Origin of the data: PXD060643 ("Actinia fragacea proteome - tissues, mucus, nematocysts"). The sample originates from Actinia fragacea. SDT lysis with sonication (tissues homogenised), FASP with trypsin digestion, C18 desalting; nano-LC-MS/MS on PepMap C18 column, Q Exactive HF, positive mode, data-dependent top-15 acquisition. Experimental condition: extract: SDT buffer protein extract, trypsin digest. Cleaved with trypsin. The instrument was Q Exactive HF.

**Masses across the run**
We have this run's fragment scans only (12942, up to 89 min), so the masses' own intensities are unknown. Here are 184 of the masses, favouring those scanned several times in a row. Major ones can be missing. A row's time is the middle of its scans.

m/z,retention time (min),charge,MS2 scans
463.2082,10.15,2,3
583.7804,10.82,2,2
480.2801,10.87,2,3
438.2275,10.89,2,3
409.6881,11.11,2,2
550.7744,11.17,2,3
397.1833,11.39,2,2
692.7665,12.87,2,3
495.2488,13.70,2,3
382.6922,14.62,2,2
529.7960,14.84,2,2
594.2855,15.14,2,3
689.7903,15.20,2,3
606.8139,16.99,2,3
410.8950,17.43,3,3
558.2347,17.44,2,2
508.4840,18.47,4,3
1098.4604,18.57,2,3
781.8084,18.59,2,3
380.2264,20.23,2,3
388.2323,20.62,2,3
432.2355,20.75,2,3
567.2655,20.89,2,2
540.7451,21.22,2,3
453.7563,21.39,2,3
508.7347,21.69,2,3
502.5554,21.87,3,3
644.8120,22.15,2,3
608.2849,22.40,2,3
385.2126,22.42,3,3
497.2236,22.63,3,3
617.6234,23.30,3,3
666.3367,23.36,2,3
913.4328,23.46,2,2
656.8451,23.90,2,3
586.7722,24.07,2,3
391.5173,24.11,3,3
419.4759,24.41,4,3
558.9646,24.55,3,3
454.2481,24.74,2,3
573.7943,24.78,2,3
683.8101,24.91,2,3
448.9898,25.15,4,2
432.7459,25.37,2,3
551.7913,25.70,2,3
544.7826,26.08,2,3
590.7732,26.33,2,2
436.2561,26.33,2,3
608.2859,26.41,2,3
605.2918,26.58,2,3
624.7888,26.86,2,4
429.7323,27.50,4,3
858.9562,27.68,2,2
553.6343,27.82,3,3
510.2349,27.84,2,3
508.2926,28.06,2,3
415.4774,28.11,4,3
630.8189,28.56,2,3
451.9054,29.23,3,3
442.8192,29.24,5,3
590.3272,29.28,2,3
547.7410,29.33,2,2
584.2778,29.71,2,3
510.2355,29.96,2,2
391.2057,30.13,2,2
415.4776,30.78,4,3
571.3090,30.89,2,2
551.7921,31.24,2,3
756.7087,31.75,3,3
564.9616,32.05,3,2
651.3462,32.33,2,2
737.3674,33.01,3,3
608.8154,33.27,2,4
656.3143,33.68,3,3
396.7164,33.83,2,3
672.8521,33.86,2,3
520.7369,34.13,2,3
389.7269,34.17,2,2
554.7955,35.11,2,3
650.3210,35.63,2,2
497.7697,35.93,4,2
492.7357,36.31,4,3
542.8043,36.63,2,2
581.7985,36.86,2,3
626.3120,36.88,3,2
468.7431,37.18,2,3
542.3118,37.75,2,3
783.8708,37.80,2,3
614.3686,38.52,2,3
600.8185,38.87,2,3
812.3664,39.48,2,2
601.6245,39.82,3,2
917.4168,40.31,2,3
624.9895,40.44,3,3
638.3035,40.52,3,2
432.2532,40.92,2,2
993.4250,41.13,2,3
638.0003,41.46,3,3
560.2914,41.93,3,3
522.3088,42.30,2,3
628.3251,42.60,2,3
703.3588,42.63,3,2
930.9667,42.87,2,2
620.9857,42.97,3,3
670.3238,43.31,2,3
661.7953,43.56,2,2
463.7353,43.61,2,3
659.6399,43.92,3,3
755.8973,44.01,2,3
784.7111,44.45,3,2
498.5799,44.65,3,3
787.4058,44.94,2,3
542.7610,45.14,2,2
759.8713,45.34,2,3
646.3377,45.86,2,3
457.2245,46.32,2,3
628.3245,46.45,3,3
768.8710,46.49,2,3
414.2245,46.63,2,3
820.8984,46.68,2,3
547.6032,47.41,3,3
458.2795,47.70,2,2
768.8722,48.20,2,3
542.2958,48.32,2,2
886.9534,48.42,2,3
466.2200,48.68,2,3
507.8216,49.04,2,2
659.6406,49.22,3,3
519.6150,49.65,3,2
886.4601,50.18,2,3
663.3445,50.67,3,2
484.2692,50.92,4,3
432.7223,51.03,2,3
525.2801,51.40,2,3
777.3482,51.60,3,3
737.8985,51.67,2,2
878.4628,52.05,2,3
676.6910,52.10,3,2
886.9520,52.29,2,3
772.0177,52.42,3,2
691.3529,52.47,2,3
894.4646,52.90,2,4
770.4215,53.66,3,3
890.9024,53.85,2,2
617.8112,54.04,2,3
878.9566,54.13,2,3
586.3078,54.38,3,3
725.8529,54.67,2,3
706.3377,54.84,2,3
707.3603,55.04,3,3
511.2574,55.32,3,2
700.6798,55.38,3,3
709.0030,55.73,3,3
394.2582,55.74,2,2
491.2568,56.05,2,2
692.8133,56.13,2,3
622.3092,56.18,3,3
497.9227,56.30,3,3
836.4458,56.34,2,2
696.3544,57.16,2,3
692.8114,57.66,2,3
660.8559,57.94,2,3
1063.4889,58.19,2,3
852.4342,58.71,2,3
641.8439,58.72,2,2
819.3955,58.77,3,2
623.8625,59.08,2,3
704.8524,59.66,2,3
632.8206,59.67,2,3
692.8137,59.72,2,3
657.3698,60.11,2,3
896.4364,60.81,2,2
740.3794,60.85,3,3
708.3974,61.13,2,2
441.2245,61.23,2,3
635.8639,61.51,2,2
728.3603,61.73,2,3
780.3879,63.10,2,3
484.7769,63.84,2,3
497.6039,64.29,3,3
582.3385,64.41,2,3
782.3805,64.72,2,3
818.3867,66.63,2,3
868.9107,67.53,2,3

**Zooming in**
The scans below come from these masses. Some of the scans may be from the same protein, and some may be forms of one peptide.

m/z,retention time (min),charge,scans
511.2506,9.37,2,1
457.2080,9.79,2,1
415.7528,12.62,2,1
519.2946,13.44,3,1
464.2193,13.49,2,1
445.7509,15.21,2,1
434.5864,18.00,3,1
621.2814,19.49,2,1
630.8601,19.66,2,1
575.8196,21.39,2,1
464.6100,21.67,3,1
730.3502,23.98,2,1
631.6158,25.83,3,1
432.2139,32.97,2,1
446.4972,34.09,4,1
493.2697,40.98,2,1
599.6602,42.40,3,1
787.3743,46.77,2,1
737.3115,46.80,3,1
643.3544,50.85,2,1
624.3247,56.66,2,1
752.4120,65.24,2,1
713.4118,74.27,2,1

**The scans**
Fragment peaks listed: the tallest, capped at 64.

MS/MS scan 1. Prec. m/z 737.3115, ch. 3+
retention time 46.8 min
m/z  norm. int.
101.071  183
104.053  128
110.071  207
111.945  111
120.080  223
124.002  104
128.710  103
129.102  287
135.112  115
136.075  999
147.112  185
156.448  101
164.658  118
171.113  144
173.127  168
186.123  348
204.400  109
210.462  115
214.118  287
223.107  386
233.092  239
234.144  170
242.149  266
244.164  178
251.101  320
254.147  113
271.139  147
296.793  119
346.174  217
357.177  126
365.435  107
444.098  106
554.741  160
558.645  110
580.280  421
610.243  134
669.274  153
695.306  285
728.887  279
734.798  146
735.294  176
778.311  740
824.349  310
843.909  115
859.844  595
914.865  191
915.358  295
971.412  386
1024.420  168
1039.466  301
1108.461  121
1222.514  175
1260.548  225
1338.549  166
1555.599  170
Assignment: YTVQYSMDGGHFEDYQGGR - 0.99
Fragment ions: [(136.075, "Y immonium"), (778.311, "y14^2+"), (859.844, "y15^2+"), (580.280, "y5"), (223.107, "internal YS-CO"), (971.412, "y8"), (251.101, "internal YS"), (824.349, "y7"), (915.358, "y16-NH3^2+"), (695.306, "y6"), (233.092, "internal YS-H2O"), (120.080, "F immonium"), (346.174, "b3-H2O"), (110.071, "H immonium"), (914.865, "y16-H2O^2+"), (101.071, "Q immonium"), (735.294, "y13^2+ isotope"), (1222.514, "y11"), (1555.599, "y14"), (554.741, "y9^2+"), (669.274, "y12^2+"), (734.798, "y13^2+"), (104.053, "M immonium")]

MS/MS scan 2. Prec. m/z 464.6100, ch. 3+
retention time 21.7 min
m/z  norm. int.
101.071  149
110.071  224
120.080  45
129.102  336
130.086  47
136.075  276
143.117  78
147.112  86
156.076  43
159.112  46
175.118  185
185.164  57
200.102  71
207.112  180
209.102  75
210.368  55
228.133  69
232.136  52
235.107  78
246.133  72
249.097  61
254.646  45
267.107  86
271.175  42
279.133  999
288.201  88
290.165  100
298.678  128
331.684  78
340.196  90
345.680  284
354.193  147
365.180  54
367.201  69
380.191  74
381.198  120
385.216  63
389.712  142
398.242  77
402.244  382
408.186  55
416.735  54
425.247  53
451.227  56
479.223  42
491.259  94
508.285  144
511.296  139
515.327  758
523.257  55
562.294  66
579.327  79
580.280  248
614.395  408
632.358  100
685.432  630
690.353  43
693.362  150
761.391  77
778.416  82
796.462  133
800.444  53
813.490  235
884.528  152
Assignment: KLEHAQAVINLR - 0.99
Fragment ions: [(515.327, "y4"), (685.432, "y6"), (614.395, "y5"), (402.244, "y3"), (345.680, "b6-NH3^2+"), (813.490, "y7"), (110.071, "H immonium"), (175.118, "y1"), (884.528, "y8"), (101.071, "Q immonium"), (354.193, "b6^2+"), (508.285, "b4"), (389.712, "b7^2+"), (511.296, "y9^2+"), (796.462, "y7-NH3"), (381.198, "b7-NH3^2+"), (290.165, "b5^2+"), (632.358, "y11^2+"), (491.259, "b4-NH3"), (288.201, "y2"), (267.107, "internal EH"), (778.416, "b7"), (579.327, "b5"), (761.391, "b7-NH3"), (209.102, "internal HA"), (380.191, "internal LEH"), (246.133, "b4-NH3^2+"), (200.102, "internal AQ"), (228.133, "internal IN"), (562.294, "b5-NH3"), (385.216, "y3-NH3"), (249.097, "internal EH-H2O"), (451.227, "internal LEHA"), (254.646, "b4^2+"), (690.353, "b6-NH3"), (271.175, "y2-NH3")]

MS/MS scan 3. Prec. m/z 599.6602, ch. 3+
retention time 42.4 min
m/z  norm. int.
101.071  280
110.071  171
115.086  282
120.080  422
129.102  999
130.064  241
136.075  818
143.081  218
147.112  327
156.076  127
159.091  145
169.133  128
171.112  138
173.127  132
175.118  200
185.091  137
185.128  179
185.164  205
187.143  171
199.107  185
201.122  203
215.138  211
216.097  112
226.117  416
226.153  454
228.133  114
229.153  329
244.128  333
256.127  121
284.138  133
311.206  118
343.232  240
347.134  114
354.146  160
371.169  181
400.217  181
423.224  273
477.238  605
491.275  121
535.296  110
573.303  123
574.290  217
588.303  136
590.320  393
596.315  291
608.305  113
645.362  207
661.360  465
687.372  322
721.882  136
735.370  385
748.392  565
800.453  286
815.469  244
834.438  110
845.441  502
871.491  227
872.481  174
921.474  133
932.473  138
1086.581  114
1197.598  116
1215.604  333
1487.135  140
Assignment: AATLPKPWSPSALSTNR - 0.99
Fragment ions: [(477.238, "y4"), (748.392, "y7"), (845.441, "y8"), (661.360, "y6"), (226.117, "b3-H2O"), (590.320, "y5"), (1215.604, "y11"), (244.128, "b3"), (596.315, "internal PKPWS"), (115.086, "a2"), (423.224, "y8^2+"), (143.081, "b2"), (175.118, "y1"), (371.169, "internal PWS"), (159.091, "W immonium"), (932.473, "y9"), (256.127, "internal PSA"), (1197.598, "y11-H2O"), (608.305, "y11^2+")]
Likely also present: ISQALLNAVDR (2+, m/z 600.34): b2 201.122, b4 400.217, y5 574.290, y6 687.372, y7 800.453, y8 871.491, y10 1086.581

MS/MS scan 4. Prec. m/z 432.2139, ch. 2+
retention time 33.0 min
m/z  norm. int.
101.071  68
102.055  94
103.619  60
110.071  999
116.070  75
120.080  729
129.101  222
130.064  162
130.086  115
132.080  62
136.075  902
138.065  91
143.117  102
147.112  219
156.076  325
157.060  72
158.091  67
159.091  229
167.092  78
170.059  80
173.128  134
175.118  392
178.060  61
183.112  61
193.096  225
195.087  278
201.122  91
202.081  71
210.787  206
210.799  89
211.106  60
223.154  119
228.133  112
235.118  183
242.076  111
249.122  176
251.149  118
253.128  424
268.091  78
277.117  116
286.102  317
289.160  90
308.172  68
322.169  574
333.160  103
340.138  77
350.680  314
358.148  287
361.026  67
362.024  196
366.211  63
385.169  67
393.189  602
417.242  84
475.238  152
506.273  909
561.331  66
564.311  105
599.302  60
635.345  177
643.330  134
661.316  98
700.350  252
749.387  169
Assignment: YGHISMR - 0.98
Fragment ions: [(110.071, "H immonium"), (506.273, "y4"), (136.075, "Y immonium"), (393.189, "y3"), (322.169, "y5^2+"), (175.118, "y1"), (350.680, "y6^2+"), (358.148, "b3"), (195.087, "internal GH"), (700.350, "y6"), (193.096, "a2"), (643.330, "y5"), (173.128, "internal IS-CO"), (223.154, "internal HI-CO"), (251.149, "internal HI"), (201.122, "internal IS"), (167.092, "internal GH-CO"), (340.138, "b3-H2O"), (308.172, "internal GHI"), (158.091, "y1-NH3"), (183.112, "internal IS-H2O")]

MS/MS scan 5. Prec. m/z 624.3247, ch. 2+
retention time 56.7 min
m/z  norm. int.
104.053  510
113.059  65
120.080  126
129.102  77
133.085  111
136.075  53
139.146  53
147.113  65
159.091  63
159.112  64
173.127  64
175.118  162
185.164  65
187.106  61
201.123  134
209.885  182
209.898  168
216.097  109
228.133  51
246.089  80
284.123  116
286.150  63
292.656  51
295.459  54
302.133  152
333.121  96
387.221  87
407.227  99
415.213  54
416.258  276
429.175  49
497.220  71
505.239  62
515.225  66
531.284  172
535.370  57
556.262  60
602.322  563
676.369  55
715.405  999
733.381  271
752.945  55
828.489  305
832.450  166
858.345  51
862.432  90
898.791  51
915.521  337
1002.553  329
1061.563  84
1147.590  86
Assignment: GGMSSIIAN(deam)LQR - 0.98
Fragment ions: [(715.405, "y6"), (602.322, "y5"), (104.053, "M immonium"), (915.521, "y8"), (1002.553, "y9"), (828.489, "y7"), (416.258, "y3"), (531.284, "y4"), (175.118, "y1"), (201.123, "internal SI"), (333.121, "b4"), (246.089, "b3"), (515.225, "b6-H2O"), (173.127, "internal SI-CO"), (286.150, "y2-NH3")]

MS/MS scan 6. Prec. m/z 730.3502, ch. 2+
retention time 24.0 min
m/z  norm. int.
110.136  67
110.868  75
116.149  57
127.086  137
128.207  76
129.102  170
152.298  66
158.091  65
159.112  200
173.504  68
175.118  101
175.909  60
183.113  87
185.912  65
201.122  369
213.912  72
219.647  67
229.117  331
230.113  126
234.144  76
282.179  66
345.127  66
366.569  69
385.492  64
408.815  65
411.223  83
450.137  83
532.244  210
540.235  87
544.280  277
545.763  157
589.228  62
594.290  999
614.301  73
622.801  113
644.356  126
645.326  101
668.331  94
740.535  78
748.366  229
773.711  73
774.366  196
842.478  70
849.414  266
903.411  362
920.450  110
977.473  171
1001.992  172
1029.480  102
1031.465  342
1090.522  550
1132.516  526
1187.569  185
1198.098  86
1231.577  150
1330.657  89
Assignment: EVVTQEEINENR - 0.90
Fragment ions: [(1132.516, "y9"), (201.122, "a2"), (903.411, "y7"), (1031.465, "y8"), (229.117, "b2"), (532.244, "y4"), (774.366, "y6"), (1231.577, "y10"), (175.118, "y1"), (645.326, "y5"), (1330.657, "y11"), (411.223, "b4-H2O"), (158.091, "y1-NH3")]

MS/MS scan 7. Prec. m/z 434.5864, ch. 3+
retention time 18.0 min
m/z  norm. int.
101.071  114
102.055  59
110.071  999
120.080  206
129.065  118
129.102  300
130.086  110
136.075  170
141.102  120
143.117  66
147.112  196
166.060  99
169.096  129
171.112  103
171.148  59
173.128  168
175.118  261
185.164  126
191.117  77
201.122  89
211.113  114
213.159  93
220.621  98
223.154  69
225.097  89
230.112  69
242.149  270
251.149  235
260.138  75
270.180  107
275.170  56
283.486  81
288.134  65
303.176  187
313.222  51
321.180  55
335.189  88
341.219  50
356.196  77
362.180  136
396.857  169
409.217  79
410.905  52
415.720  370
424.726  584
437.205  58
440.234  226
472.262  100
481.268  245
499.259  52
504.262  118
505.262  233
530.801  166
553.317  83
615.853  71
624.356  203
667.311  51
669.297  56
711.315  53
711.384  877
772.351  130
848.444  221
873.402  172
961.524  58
Assignment: AGLVLHSAIHGAR - 0.99
Fragment ions: [(110.071, "H immonium"), (711.384, "y7"), (424.726, "y8^2+"), (415.720, "y8-H2O^2+"), (242.149, "b3"), (175.118, "y1"), (481.268, "y9^2+"), (251.149, "internal LH"), (440.234, "y4"), (848.444, "y8"), (624.356, "y6"), (303.176, "y3"), (530.801, "y10^2+"), (185.164, "internal LV-CO"), (129.065, "b2"), (101.071, "a2"), (270.180, "internal GLV"), (171.112, "internal GL"), (472.262, "y9-H2O^2+"), (220.621, "y4^2+"), (213.159, "internal LV"), (225.097, "internal HS"), (553.317, "y5"), (409.217, "internal LHSA"), (356.196, "y7^2+"), (615.853, "y12^2+"), (223.154, "internal LH-CO"), (143.117, "internal GL-CO"), (961.524, "y9"), (410.905, "y12^3+"), (313.222, "a4"), (341.219, "b4")]

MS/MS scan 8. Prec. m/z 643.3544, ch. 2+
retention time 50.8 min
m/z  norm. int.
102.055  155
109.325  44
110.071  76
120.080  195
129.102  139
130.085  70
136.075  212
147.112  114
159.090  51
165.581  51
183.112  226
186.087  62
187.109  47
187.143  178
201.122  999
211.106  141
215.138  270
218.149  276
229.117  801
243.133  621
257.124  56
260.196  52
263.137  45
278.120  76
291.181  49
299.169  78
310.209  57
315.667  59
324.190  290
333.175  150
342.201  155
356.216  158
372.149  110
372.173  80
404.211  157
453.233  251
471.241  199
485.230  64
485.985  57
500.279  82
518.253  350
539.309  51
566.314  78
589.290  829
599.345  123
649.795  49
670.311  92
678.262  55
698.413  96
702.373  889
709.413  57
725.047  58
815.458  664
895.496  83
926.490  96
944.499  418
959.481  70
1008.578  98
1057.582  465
Assignment: EVLELIANADAK - 0.99
Fragment ions: [(201.122, "a2"), (702.373, "y7"), (589.290, "y6"), (229.117, "b2"), (815.458, "y8"), (243.133, "internal LE"), (1057.582, "y10"), (944.499, "y9"), (518.253, "y5"), (324.190, "b3-H2O"), (218.149, "y2"), (215.138, "internal LE-CO"), (453.233, "b4-H2O"), (471.241, "b4"), (356.216, "internal LEL"), (404.211, "y4"), (102.055, "a1"), (342.201, "b3"), (333.175, "y3"), (211.106, "b2-H2O"), (129.102, "y1-H2O"), (147.112, "y1"), (372.149, "internal ANAD"), (926.490, "y9-H2O"), (299.169, "internal IAN"), (566.314, "b5-H2O"), (130.085, "y1-NH3"), (186.087, "internal AN"), (257.124, "internal ANA")]

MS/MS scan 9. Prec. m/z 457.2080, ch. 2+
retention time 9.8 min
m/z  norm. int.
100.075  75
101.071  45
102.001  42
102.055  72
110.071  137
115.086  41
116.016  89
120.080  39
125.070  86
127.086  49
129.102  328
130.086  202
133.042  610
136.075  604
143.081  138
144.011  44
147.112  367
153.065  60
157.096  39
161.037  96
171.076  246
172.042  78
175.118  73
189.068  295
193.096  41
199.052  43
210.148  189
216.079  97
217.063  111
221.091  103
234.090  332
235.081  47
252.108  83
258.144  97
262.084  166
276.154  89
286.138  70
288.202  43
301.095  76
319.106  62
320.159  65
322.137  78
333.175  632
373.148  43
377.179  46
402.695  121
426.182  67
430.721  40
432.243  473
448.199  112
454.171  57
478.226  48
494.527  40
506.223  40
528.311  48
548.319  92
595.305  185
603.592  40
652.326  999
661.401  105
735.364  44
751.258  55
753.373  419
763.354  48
Assignment: C(cam)TGYVGEK - 0.99
Fragment ions: [(652.326, "y6"), (333.175, "y3"), (133.042, "a1"), (136.075, "Y immonium"), (432.243, "y4"), (753.373, "y7"), (147.112, "y1"), (234.090, "a2"), (129.102, "y1-H2O"), (130.086, "y1-NH3"), (595.305, "y5"), (262.084, "b2"), (448.199, "precursor-H2O^2+"), (221.091, "internal GY"), (258.144, "y2-H2O"), (276.154, "y2"), (322.137, "internal TGY"), (301.095, "b3-H2O"), (102.055, "E immonium"), (286.138, "internal VGE"), (320.159, "internal GYV"), (319.106, "b3"), (377.179, "internal GYVG"), (735.364, "y7-H2O"), (193.096, "internal GY-CO"), (157.096, "internal VG")]

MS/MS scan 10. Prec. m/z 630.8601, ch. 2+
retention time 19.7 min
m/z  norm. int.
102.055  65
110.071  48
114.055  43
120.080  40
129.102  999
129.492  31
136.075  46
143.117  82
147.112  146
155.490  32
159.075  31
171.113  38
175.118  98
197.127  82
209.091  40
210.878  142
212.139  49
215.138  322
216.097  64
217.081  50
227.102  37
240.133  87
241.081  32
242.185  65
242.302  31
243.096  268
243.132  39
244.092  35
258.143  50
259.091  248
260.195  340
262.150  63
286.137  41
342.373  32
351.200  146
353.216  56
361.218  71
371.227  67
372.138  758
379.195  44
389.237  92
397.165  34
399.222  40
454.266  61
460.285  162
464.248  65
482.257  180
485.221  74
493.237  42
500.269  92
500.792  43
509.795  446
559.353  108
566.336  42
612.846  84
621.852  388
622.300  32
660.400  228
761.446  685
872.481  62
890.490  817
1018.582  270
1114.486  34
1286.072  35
Assignment: EIKETTVVVSR - 0.99
Fragment ions: [(890.490, "y8"), (761.446, "y7"), (509.795, "y9^2+"), (621.852, "precursor-H2O^2+"), (215.138, "a2"), (1018.582, "y9"), (660.400, "y6"), (482.257, "b4-H2O"), (460.285, "y4"), (559.353, "y5"), (175.118, "y1"), (500.269, "b4"), (240.133, "internal KE-H2O"), (361.218, "y3"), (371.227, "b3"), (242.185, "internal IK"), (102.055, "a1"), (262.150, "y2"), (872.481, "y8-H2O"), (353.216, "b3-H2O"), (258.143, "internal KE"), (500.792, "y9-H2O^2+"), (566.336, "y10^2+"), (243.132, "b2")]

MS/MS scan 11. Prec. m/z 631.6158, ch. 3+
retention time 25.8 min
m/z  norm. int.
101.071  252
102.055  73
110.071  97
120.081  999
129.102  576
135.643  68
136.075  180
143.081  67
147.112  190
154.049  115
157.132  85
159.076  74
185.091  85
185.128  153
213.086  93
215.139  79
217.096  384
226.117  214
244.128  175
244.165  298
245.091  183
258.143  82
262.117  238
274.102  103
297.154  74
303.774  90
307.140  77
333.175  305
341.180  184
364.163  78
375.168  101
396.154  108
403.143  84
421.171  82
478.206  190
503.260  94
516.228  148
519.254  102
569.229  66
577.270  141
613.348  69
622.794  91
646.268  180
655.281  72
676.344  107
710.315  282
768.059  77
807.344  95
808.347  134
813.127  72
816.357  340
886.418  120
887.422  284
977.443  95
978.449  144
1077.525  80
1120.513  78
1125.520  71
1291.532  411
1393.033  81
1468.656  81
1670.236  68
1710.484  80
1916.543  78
Assignment: FNPDKPGC(cam)DADVVNGC(cam)K - 0.99
Fragment ions: [(120.081, "F immonium"), (129.102, "y1-H2O"), (1291.532, "y12"), (816.357, "y15^2+"), (710.315, "y13^2+"), (262.117, "b2"), (478.206, "y4"), (147.112, "y1"), (341.180, "internal PDK"), (245.091, "b2-NH3"), (646.268, "y12^2+"), (577.270, "y5"), (676.344, "y6"), (807.344, "y15-H2O^2+"), (977.443, "y9"), (364.163, "y3"), (307.140, "y2"), (655.281, "internal PDKPGC(cam)"), (569.229, "y10^2+")]

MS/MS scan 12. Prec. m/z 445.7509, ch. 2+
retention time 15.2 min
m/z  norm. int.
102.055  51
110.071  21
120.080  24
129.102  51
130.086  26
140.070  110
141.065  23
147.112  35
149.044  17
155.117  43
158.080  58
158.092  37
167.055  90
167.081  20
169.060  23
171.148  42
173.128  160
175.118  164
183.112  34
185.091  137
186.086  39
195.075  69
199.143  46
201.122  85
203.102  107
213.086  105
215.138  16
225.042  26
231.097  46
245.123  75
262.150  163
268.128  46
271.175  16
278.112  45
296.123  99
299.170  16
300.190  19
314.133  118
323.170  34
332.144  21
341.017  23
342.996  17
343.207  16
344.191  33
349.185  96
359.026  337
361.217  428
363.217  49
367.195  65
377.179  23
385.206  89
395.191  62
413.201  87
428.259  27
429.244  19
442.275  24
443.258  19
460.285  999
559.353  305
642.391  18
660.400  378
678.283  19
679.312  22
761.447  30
Compared with scan 10, this peptide measures about 370.22 Da lighter. The peaks in common include that scan's y1, y2, y3, y4, y5, y6 and y7.
Assignment: ETTVVVSR - 0.99
Fragment ions: [(460.285, "y4"), (361.217, "y3"), (660.400, "y6"), (559.353, "y5"), (175.118, "y1"), (262.150, "y2"), (173.128, "internal TV-CO"), (314.133, "b3-H2O"), (203.102, "a2"), (213.086, "b2-H2O"), (413.201, "b4-H2O"), (201.122, "internal TV"), (245.123, "y2-NH3"), (102.055, "a1"), (231.097, "b2"), (199.143, "internal VV"), (171.148, "internal VV-CO"), (158.092, "y1-NH3"), (183.112, "internal TV-H2O"), (344.191, "y3-NH3"), (761.447, "y7"), (442.275, "y4-H2O"), (332.144, "b3"), (300.190, "internal TVV"), (443.258, "y4-NH3"), (642.391, "y6-H2O"), (343.207, "y3-H2O"), (271.175, "y5-H2O^2+")]

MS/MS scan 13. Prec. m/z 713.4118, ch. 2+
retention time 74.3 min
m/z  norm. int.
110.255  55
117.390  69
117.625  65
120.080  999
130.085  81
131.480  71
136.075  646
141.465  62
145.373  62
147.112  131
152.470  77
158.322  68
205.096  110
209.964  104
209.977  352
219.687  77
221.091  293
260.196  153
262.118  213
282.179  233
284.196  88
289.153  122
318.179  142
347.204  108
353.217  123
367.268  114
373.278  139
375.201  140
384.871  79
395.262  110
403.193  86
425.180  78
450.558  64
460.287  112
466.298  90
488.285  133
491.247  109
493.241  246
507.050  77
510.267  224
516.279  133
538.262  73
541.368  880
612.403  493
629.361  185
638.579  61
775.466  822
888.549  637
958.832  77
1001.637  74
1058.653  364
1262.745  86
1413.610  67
Assignment: YGFGLLYAPALIK - 0.99
Fragment ions: [(120.080, "F immonium"), (541.368, "y5"), (775.466, "y7"), (136.075, "Y immonium"), (888.549, "y8"), (612.403, "y6"), (1058.653, "y10"), (221.091, "b2"), (282.179, "internal PAL"), (510.267, "a5"), (262.118, "internal GFG"), (260.196, "y2"), (318.179, "internal FGL"), (375.201, "internal GFGL"), (373.278, "y3"), (147.112, "y1"), (353.217, "internal APAL"), (205.096, "internal GF"), (395.262, "internal PALI"), (284.196, "internal GLL"), (403.193, "internal YAPA"), (1262.745, "y12"), (130.085, "y1-NH3"), (425.180, "b4"), (1001.637, "y9"), (538.262, "b5")]

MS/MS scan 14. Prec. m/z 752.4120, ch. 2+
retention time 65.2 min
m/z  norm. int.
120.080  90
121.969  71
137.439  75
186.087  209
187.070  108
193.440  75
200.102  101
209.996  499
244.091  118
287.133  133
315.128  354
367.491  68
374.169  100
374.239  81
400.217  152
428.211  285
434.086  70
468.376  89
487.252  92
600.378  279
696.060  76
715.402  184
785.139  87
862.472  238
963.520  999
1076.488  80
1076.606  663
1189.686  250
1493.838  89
Assignment: AGGEIITFDQLALR - 0.99
Fragment ions: [(963.520, "y8"), (1076.606, "y9"), (315.128, "b4"), (428.211, "b5"), (600.378, "y5"), (1189.686, "y10"), (862.472, "y7"), (186.087, "b3"), (715.402, "y6"), (400.217, "a5"), (287.133, "a4"), (244.091, "internal DQ"), (187.070, "internal GE"), (120.080, "F immonium")]

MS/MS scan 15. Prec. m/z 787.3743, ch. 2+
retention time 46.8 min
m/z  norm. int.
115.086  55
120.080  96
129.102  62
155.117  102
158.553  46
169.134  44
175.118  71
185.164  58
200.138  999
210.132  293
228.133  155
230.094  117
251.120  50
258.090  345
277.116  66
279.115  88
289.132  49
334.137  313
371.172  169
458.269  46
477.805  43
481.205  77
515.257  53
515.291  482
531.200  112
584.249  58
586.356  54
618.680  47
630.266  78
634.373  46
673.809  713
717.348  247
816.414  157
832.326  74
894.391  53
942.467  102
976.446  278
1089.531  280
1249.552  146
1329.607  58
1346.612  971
Assignment: unidentified

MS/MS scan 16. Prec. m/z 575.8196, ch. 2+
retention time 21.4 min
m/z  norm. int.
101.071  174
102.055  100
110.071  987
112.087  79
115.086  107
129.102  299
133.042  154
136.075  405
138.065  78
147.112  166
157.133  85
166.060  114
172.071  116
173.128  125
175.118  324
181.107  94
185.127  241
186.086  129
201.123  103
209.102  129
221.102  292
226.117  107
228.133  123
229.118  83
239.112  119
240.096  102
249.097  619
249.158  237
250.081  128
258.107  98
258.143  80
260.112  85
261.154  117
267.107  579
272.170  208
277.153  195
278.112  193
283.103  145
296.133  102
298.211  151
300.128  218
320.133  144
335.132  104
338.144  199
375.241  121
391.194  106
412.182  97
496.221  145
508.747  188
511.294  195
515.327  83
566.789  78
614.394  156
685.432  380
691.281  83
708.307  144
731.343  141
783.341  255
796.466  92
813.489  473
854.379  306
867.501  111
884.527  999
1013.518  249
Relative to scan 2, this peptide measures about 241.18 Da lighter. Shared peaks include scan 2's y1, y4, y5, y6, y7, y8 and y9^2+. Shifted by that mass: that scan's b4 to 267.107 (b2 here), b5 to 338.144 (b3 here).
Assignment: EHAQAVINLR - 0.99
Fragment ions: [(884.527, "y8"), (110.071, "H immonium"), (249.097, "b2-H2O"), (267.107, "b2"), (813.489, "y7"), (685.432, "y6"), (175.118, "y1"), (338.144, "b3"), (511.294, "y9^2+"), (101.071, "Q immonium"), (614.394, "y5"), (320.133, "b3-H2O"), (209.102, "internal HA"), (228.133, "internal IN"), (239.112, "a2"), (867.501, "y8-NH3"), (102.055, "a1"), (181.107, "internal HA-CO"), (796.466, "y7-NH3"), (515.327, "y4"), (112.087, "R-NH3 immonium")]

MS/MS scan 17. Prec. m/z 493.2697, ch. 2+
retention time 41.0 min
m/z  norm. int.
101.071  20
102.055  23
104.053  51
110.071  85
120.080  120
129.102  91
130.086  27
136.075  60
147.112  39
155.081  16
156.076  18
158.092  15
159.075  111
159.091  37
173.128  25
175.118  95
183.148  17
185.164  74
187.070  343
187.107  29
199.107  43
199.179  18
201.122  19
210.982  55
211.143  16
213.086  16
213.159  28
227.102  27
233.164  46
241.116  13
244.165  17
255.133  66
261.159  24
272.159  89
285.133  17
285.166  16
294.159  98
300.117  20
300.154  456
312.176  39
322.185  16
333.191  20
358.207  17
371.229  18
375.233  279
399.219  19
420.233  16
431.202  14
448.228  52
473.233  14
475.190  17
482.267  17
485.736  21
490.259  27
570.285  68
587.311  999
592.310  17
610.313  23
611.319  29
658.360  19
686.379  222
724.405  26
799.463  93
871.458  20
Assignment: DALVPDSLR - 0.99
Fragment ions: [(587.311, "y5"), (300.154, "b3"), (187.070, "b2"), (375.233, "y3"), (686.379, "y6"), (159.075, "a2"), (294.159, "y5^2+"), (175.118, "y1"), (799.463, "y7"), (272.159, "a3"), (185.164, "internal LV-CO"), (570.285, "y5-NH3"), (213.159, "internal LV"), (490.259, "y4"), (173.128, "internal SL-CO"), (300.117, "internal PDS"), (201.122, "internal SL"), (399.219, "b4"), (371.229, "a4"), (358.207, "y3-NH3"), (213.086, "internal PD"), (158.092, "y1-NH3"), (473.233, "y4-NH3")]

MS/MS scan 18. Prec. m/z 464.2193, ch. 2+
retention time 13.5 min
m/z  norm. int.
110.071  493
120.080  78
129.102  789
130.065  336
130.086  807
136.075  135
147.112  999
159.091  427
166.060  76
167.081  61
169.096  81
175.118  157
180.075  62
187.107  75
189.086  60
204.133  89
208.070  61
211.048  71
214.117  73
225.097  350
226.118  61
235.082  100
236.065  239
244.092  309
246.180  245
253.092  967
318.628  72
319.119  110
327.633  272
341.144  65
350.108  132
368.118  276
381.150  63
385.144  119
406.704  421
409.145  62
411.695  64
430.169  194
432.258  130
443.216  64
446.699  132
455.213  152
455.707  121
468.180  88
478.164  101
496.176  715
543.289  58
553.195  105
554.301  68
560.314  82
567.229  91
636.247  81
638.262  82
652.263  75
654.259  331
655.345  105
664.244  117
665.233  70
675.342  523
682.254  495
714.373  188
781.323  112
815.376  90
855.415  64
Assignment: DHDQWVK - 0.99
Fragment ions: [(147.112, "y1"), (253.092, "b2"), (130.086, "y1-NH3"), (129.102, "y1-H2O"), (496.176, "b4"), (675.342, "y5"), (682.254, "b5"), (110.071, "H immonium"), (159.091, "W immonium"), (406.704, "y6^2+"), (225.097, "a2"), (654.259, "a5"), (244.092, "internal DQ"), (368.118, "b3"), (246.180, "y2"), (430.169, "internal DQW"), (455.213, "precursor-H2O^2+"), (350.108, "b3-H2O"), (432.258, "y3"), (455.707, "precursor-NH3^2+"), (664.244, "b5-H2O"), (781.323, "b6"), (478.164, "b4-H2O"), (235.082, "b2-H2O"), (567.229, "internal HDQW"), (468.180, "a4"), (560.314, "y4"), (665.233, "b5-NH3"), (381.150, "internal HDQ"), (543.289, "y4-NH3")]

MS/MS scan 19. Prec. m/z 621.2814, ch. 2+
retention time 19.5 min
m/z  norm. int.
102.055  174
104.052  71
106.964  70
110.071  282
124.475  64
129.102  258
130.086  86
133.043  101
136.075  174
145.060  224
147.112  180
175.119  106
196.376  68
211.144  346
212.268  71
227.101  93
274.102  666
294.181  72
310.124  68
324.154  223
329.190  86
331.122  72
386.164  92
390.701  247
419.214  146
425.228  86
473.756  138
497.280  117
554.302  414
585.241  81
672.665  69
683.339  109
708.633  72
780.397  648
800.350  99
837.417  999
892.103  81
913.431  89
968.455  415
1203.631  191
Assignment: SGEMGPEGPAGPR - 0.99
Fragment ions: [(837.417, "y9"), (274.102, "b3"), (780.397, "y8"), (968.455, "y10"), (554.302, "y6"), (390.701, "y8^2+"), (145.060, "b2"), (102.055, "E immonium"), (419.214, "y9^2+"), (497.280, "y5"), (683.339, "y7"), (175.119, "y1"), (227.101, "internal PE"), (329.190, "y3"), (104.052, "M immonium")]

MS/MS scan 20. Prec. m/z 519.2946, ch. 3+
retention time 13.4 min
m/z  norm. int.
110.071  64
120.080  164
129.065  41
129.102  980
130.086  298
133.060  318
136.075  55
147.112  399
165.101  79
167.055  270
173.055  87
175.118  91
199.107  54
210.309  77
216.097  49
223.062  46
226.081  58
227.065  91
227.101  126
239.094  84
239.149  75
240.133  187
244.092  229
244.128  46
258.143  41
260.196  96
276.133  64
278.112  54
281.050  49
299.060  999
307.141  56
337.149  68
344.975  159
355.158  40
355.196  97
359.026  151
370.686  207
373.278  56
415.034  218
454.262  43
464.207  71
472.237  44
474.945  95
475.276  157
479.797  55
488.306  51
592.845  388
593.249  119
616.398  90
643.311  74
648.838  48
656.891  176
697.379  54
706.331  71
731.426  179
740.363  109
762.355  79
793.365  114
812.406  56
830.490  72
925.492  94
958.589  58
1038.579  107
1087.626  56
Assignment: DQKPEKVDKDIIK - 0.99
Fragment ions: [(129.102, "y1-H2O"), (147.112, "y1"), (592.845, "y10^2+"), (130.086, "y1-NH3"), (244.092, "b2"), (731.426, "y6"), (656.891, "y11^2+"), (355.196, "internal KPE"), (260.196, "y2"), (227.065, "b2-NH3"), (616.398, "y5"), (830.490, "y7"), (226.081, "b2-H2O"), (958.589, "y8"), (373.278, "y3"), (1087.626, "y9"), (479.797, "y8^2+"), (697.379, "internal PEKVDK"), (488.306, "y4"), (216.097, "a2"), (648.838, "b11^2+"), (472.237, "internal EKVD"), (454.262, "internal PEKV"), (355.158, "b3-NH3")]

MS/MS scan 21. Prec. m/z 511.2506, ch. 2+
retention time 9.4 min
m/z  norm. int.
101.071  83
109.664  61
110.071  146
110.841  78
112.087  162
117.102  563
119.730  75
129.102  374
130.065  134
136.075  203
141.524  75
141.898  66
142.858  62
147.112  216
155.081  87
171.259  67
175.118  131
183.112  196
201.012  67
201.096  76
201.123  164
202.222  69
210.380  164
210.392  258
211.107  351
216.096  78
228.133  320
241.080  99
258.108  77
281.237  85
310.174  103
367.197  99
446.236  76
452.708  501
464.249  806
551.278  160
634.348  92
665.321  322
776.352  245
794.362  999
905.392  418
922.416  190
Assignment: VQENSPGYK - 0.99
Fragment ions: [(794.362, "y7"), (464.249, "y4"), (452.708, "y8-H2O^2+"), (905.392, "y8-NH3"), (129.102, "y1-H2O"), (211.107, "b2-NH3"), (665.321, "y6"), (228.133, "b2"), (776.352, "y7-H2O"), (147.112, "y1"), (136.075, "Y immonium"), (922.416, "y8"), (551.278, "y5"), (310.174, "y2"), (367.197, "y3"), (155.081, "internal PG"), (101.071, "Q immonium"), (258.108, "internal QE"), (446.236, "y4-H2O")]

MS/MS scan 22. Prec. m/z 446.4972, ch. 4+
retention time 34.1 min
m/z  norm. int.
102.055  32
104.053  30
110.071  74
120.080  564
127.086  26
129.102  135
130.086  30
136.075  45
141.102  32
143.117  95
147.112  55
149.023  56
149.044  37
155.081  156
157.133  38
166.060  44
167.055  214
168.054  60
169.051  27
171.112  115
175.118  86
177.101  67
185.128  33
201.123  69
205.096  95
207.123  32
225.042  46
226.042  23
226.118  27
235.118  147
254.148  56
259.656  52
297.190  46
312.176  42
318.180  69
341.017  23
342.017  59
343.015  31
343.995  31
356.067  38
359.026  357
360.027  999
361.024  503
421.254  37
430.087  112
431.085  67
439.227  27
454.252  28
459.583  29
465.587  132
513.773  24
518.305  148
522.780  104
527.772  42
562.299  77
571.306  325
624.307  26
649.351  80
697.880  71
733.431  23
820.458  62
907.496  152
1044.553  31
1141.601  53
Assignment: FGLAPGVPHSSSKPFVR - 0.99
Fragment ions: [(120.080, "F immonium"), (571.306, "y10^2+"), (907.496, "y8"), (518.305, "y4"), (465.587, "y13^3+"), (522.780, "y9^2+"), (205.096, "b2"), (175.118, "y1"), (649.351, "y12^2+"), (562.299, "y10-H2O^2+"), (110.071, "H immonium"), (697.880, "y13^2+"), (318.180, "b3"), (177.101, "a2"), (820.458, "y7"), (254.148, "internal PGV"), (1141.601, "y10"), (259.656, "y4^2+"), (421.254, "y3"), (1044.553, "y9"), (454.252, "y8^2+"), (226.118, "internal APG"), (624.307, "internal PHSSSK"), (513.773, "y9-H2O^2+"), (733.431, "y6")]

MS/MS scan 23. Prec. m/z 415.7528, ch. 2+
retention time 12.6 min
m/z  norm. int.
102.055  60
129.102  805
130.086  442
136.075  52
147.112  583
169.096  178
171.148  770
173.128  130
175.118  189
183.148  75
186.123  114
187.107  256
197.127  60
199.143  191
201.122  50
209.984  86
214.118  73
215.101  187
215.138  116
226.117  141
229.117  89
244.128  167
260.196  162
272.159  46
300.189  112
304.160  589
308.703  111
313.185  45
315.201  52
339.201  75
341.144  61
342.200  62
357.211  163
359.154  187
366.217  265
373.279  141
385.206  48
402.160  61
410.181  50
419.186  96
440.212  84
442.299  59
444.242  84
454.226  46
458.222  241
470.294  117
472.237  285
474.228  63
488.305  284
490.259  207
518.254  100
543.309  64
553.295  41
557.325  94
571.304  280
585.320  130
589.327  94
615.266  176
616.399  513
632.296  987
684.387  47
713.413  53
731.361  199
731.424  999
Against scan 20, this peptide measures about 725.37 Da lighter. Recurring here: scan 20's y1, y2, y3, y4, y5 and y6.
Assignment: VDKDIIK - 0.99
Fragment ions: [(731.424, "y6"), (129.102, "y1-H2O"), (147.112, "y1"), (616.399, "y5"), (130.086, "y1-NH3"), (472.237, "internal DKDI"), (488.305, "y4"), (571.304, "b5"), (366.217, "y6^2+"), (187.107, "a2"), (458.222, "b4"), (215.101, "b2"), (359.154, "internal DKD"), (244.128, "internal DK"), (357.211, "y6-H2O^2+"), (260.196, "y2"), (373.279, "y3"), (470.294, "y4-H2O"), (300.189, "y5-NH3^2+"), (308.703, "y5^2+"), (229.117, "internal DI"), (440.212, "b4-H2O"), (543.309, "a5"), (342.200, "internal DII"), (713.413, "y6-H2O"), (315.201, "a3"), (201.122, "internal DI-CO"), (684.387, "b6"), (553.295, "b5-H2O")]

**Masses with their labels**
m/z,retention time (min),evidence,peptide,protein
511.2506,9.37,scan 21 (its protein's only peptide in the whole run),VQENSPGYK,Golgi reassembly-stacking protein 2-like (A0A6P8H7J2) (rests on one peptide)
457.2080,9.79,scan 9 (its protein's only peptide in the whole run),C(cam)TGYVGEK,Uncharacterized protein LOC116301584 (A0A6P8IIG8) (rests on one peptide)
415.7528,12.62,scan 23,VDKDIIK,Alpha-adducin-like (A0A6P8HWJ8)
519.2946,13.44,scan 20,DQKPEKVDKDIIK,Alpha-adducin-like (A0A6P8HWJ8)
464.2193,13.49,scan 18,DHDQWVK,a variant or close relative of Uncharacterized protein LOC116298543 (A0A6P8ICS9)
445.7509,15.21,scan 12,ETTVVVSR,Alpha-adducin-like (A0A6P8HWJ8)
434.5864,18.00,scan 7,AGLVLHSAIHGAR,Alpha-adducin-like (A0A6P8HWJ8)
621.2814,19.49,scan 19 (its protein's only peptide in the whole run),SGEMGPEGPAGPR,Collagen alpha-1(I) chain-like (A0A6P8I0K1) (rests on one peptide)
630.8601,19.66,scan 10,EIKETTVVVSR,Alpha-adducin-like (A0A6P8HWJ8)
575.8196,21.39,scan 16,EHAQAVINLR,PC3-like endoprotease variant B (A0A6P8ITN1)
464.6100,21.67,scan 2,KLEHAQAVINLR,PC3-like endoprotease variant B (A0A6P8ITN1)
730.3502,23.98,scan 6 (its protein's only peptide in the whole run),EVVTQEEINENR,Uridylate-specific endoribonuclease (A0A6P8HW80) (rests on one peptide)
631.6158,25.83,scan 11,FNPDKPGC(cam)DADVVNGC(cam)K,Uncharacterized protein LOC116295164 (A0A6P8I1K6)
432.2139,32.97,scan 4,YGHISMR,Uncharacterized protein LOC116298543 (A0A6P8ICS9)
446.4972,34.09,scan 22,FGLAPGVPHSSSKPFVR,60S ribosomal protein L18-like (A0A6P8IWZ8)
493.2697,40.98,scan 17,DALVPDSLR,ZP domain-containing protein-like (A0A6P8IJU4)
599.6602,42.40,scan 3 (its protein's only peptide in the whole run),AATLPKPWSPSALSTNR,F-actin-uncapping protein LRRC16A-like isoform X1 (A0A6P8I388) (rests on one peptide)
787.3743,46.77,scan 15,unlabelled,-
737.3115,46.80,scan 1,YTVQYSMDGGHFEDYQGGR,Uncharacterized protein LOC116298543 (A0A6P8ICS9)
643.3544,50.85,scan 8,EVLELIANADAK,Prosaposin-like (A0A6P8I3B0)
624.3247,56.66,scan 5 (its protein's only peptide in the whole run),GGMSSIIAN(deam)LQR,monoamine oxidase (A0A6P8HP11) (rests on one peptide)
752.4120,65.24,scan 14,AGGEIITFDQLALR,60S ribosomal protein L18-like (A0A6P8IWZ8)
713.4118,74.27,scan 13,YGFGLLYAPALIK,PC3-like endoprotease variant B (A0A6P8ITN1)

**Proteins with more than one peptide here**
- Scans 1, 4 and 18: 3 peptides of Uncharacterized protein LOC116298543 (LOC116298543, A0A6P8ICS9, Actinia tenebrosa) or of its close relatives.
- Scans 2, 13 and 16: 3 peptides of PC3-like endoprotease variant B (LOC116304938, A0A6P8ITN1, Actinia tenebrosa). These scans cover residues 453-465 and 518-529 of its 695 residues.
- Scans 7, 10, 12, 20 and 23: 5 peptides of Alpha-adducin-like (LOC116296815, A0A6P8HWJ8, Actinia tenebrosa). These scans cover residues 192-204, 449-461 and 507-517 of its 629 residues.
- Scans 14 and 22: 2 peptides of 60S ribosomal protein L18-like (LOC116304908, A0A6P8IWZ8, Actinia tenebrosa). These scans cover residues 116-129 and 152-168 of its 188 residues.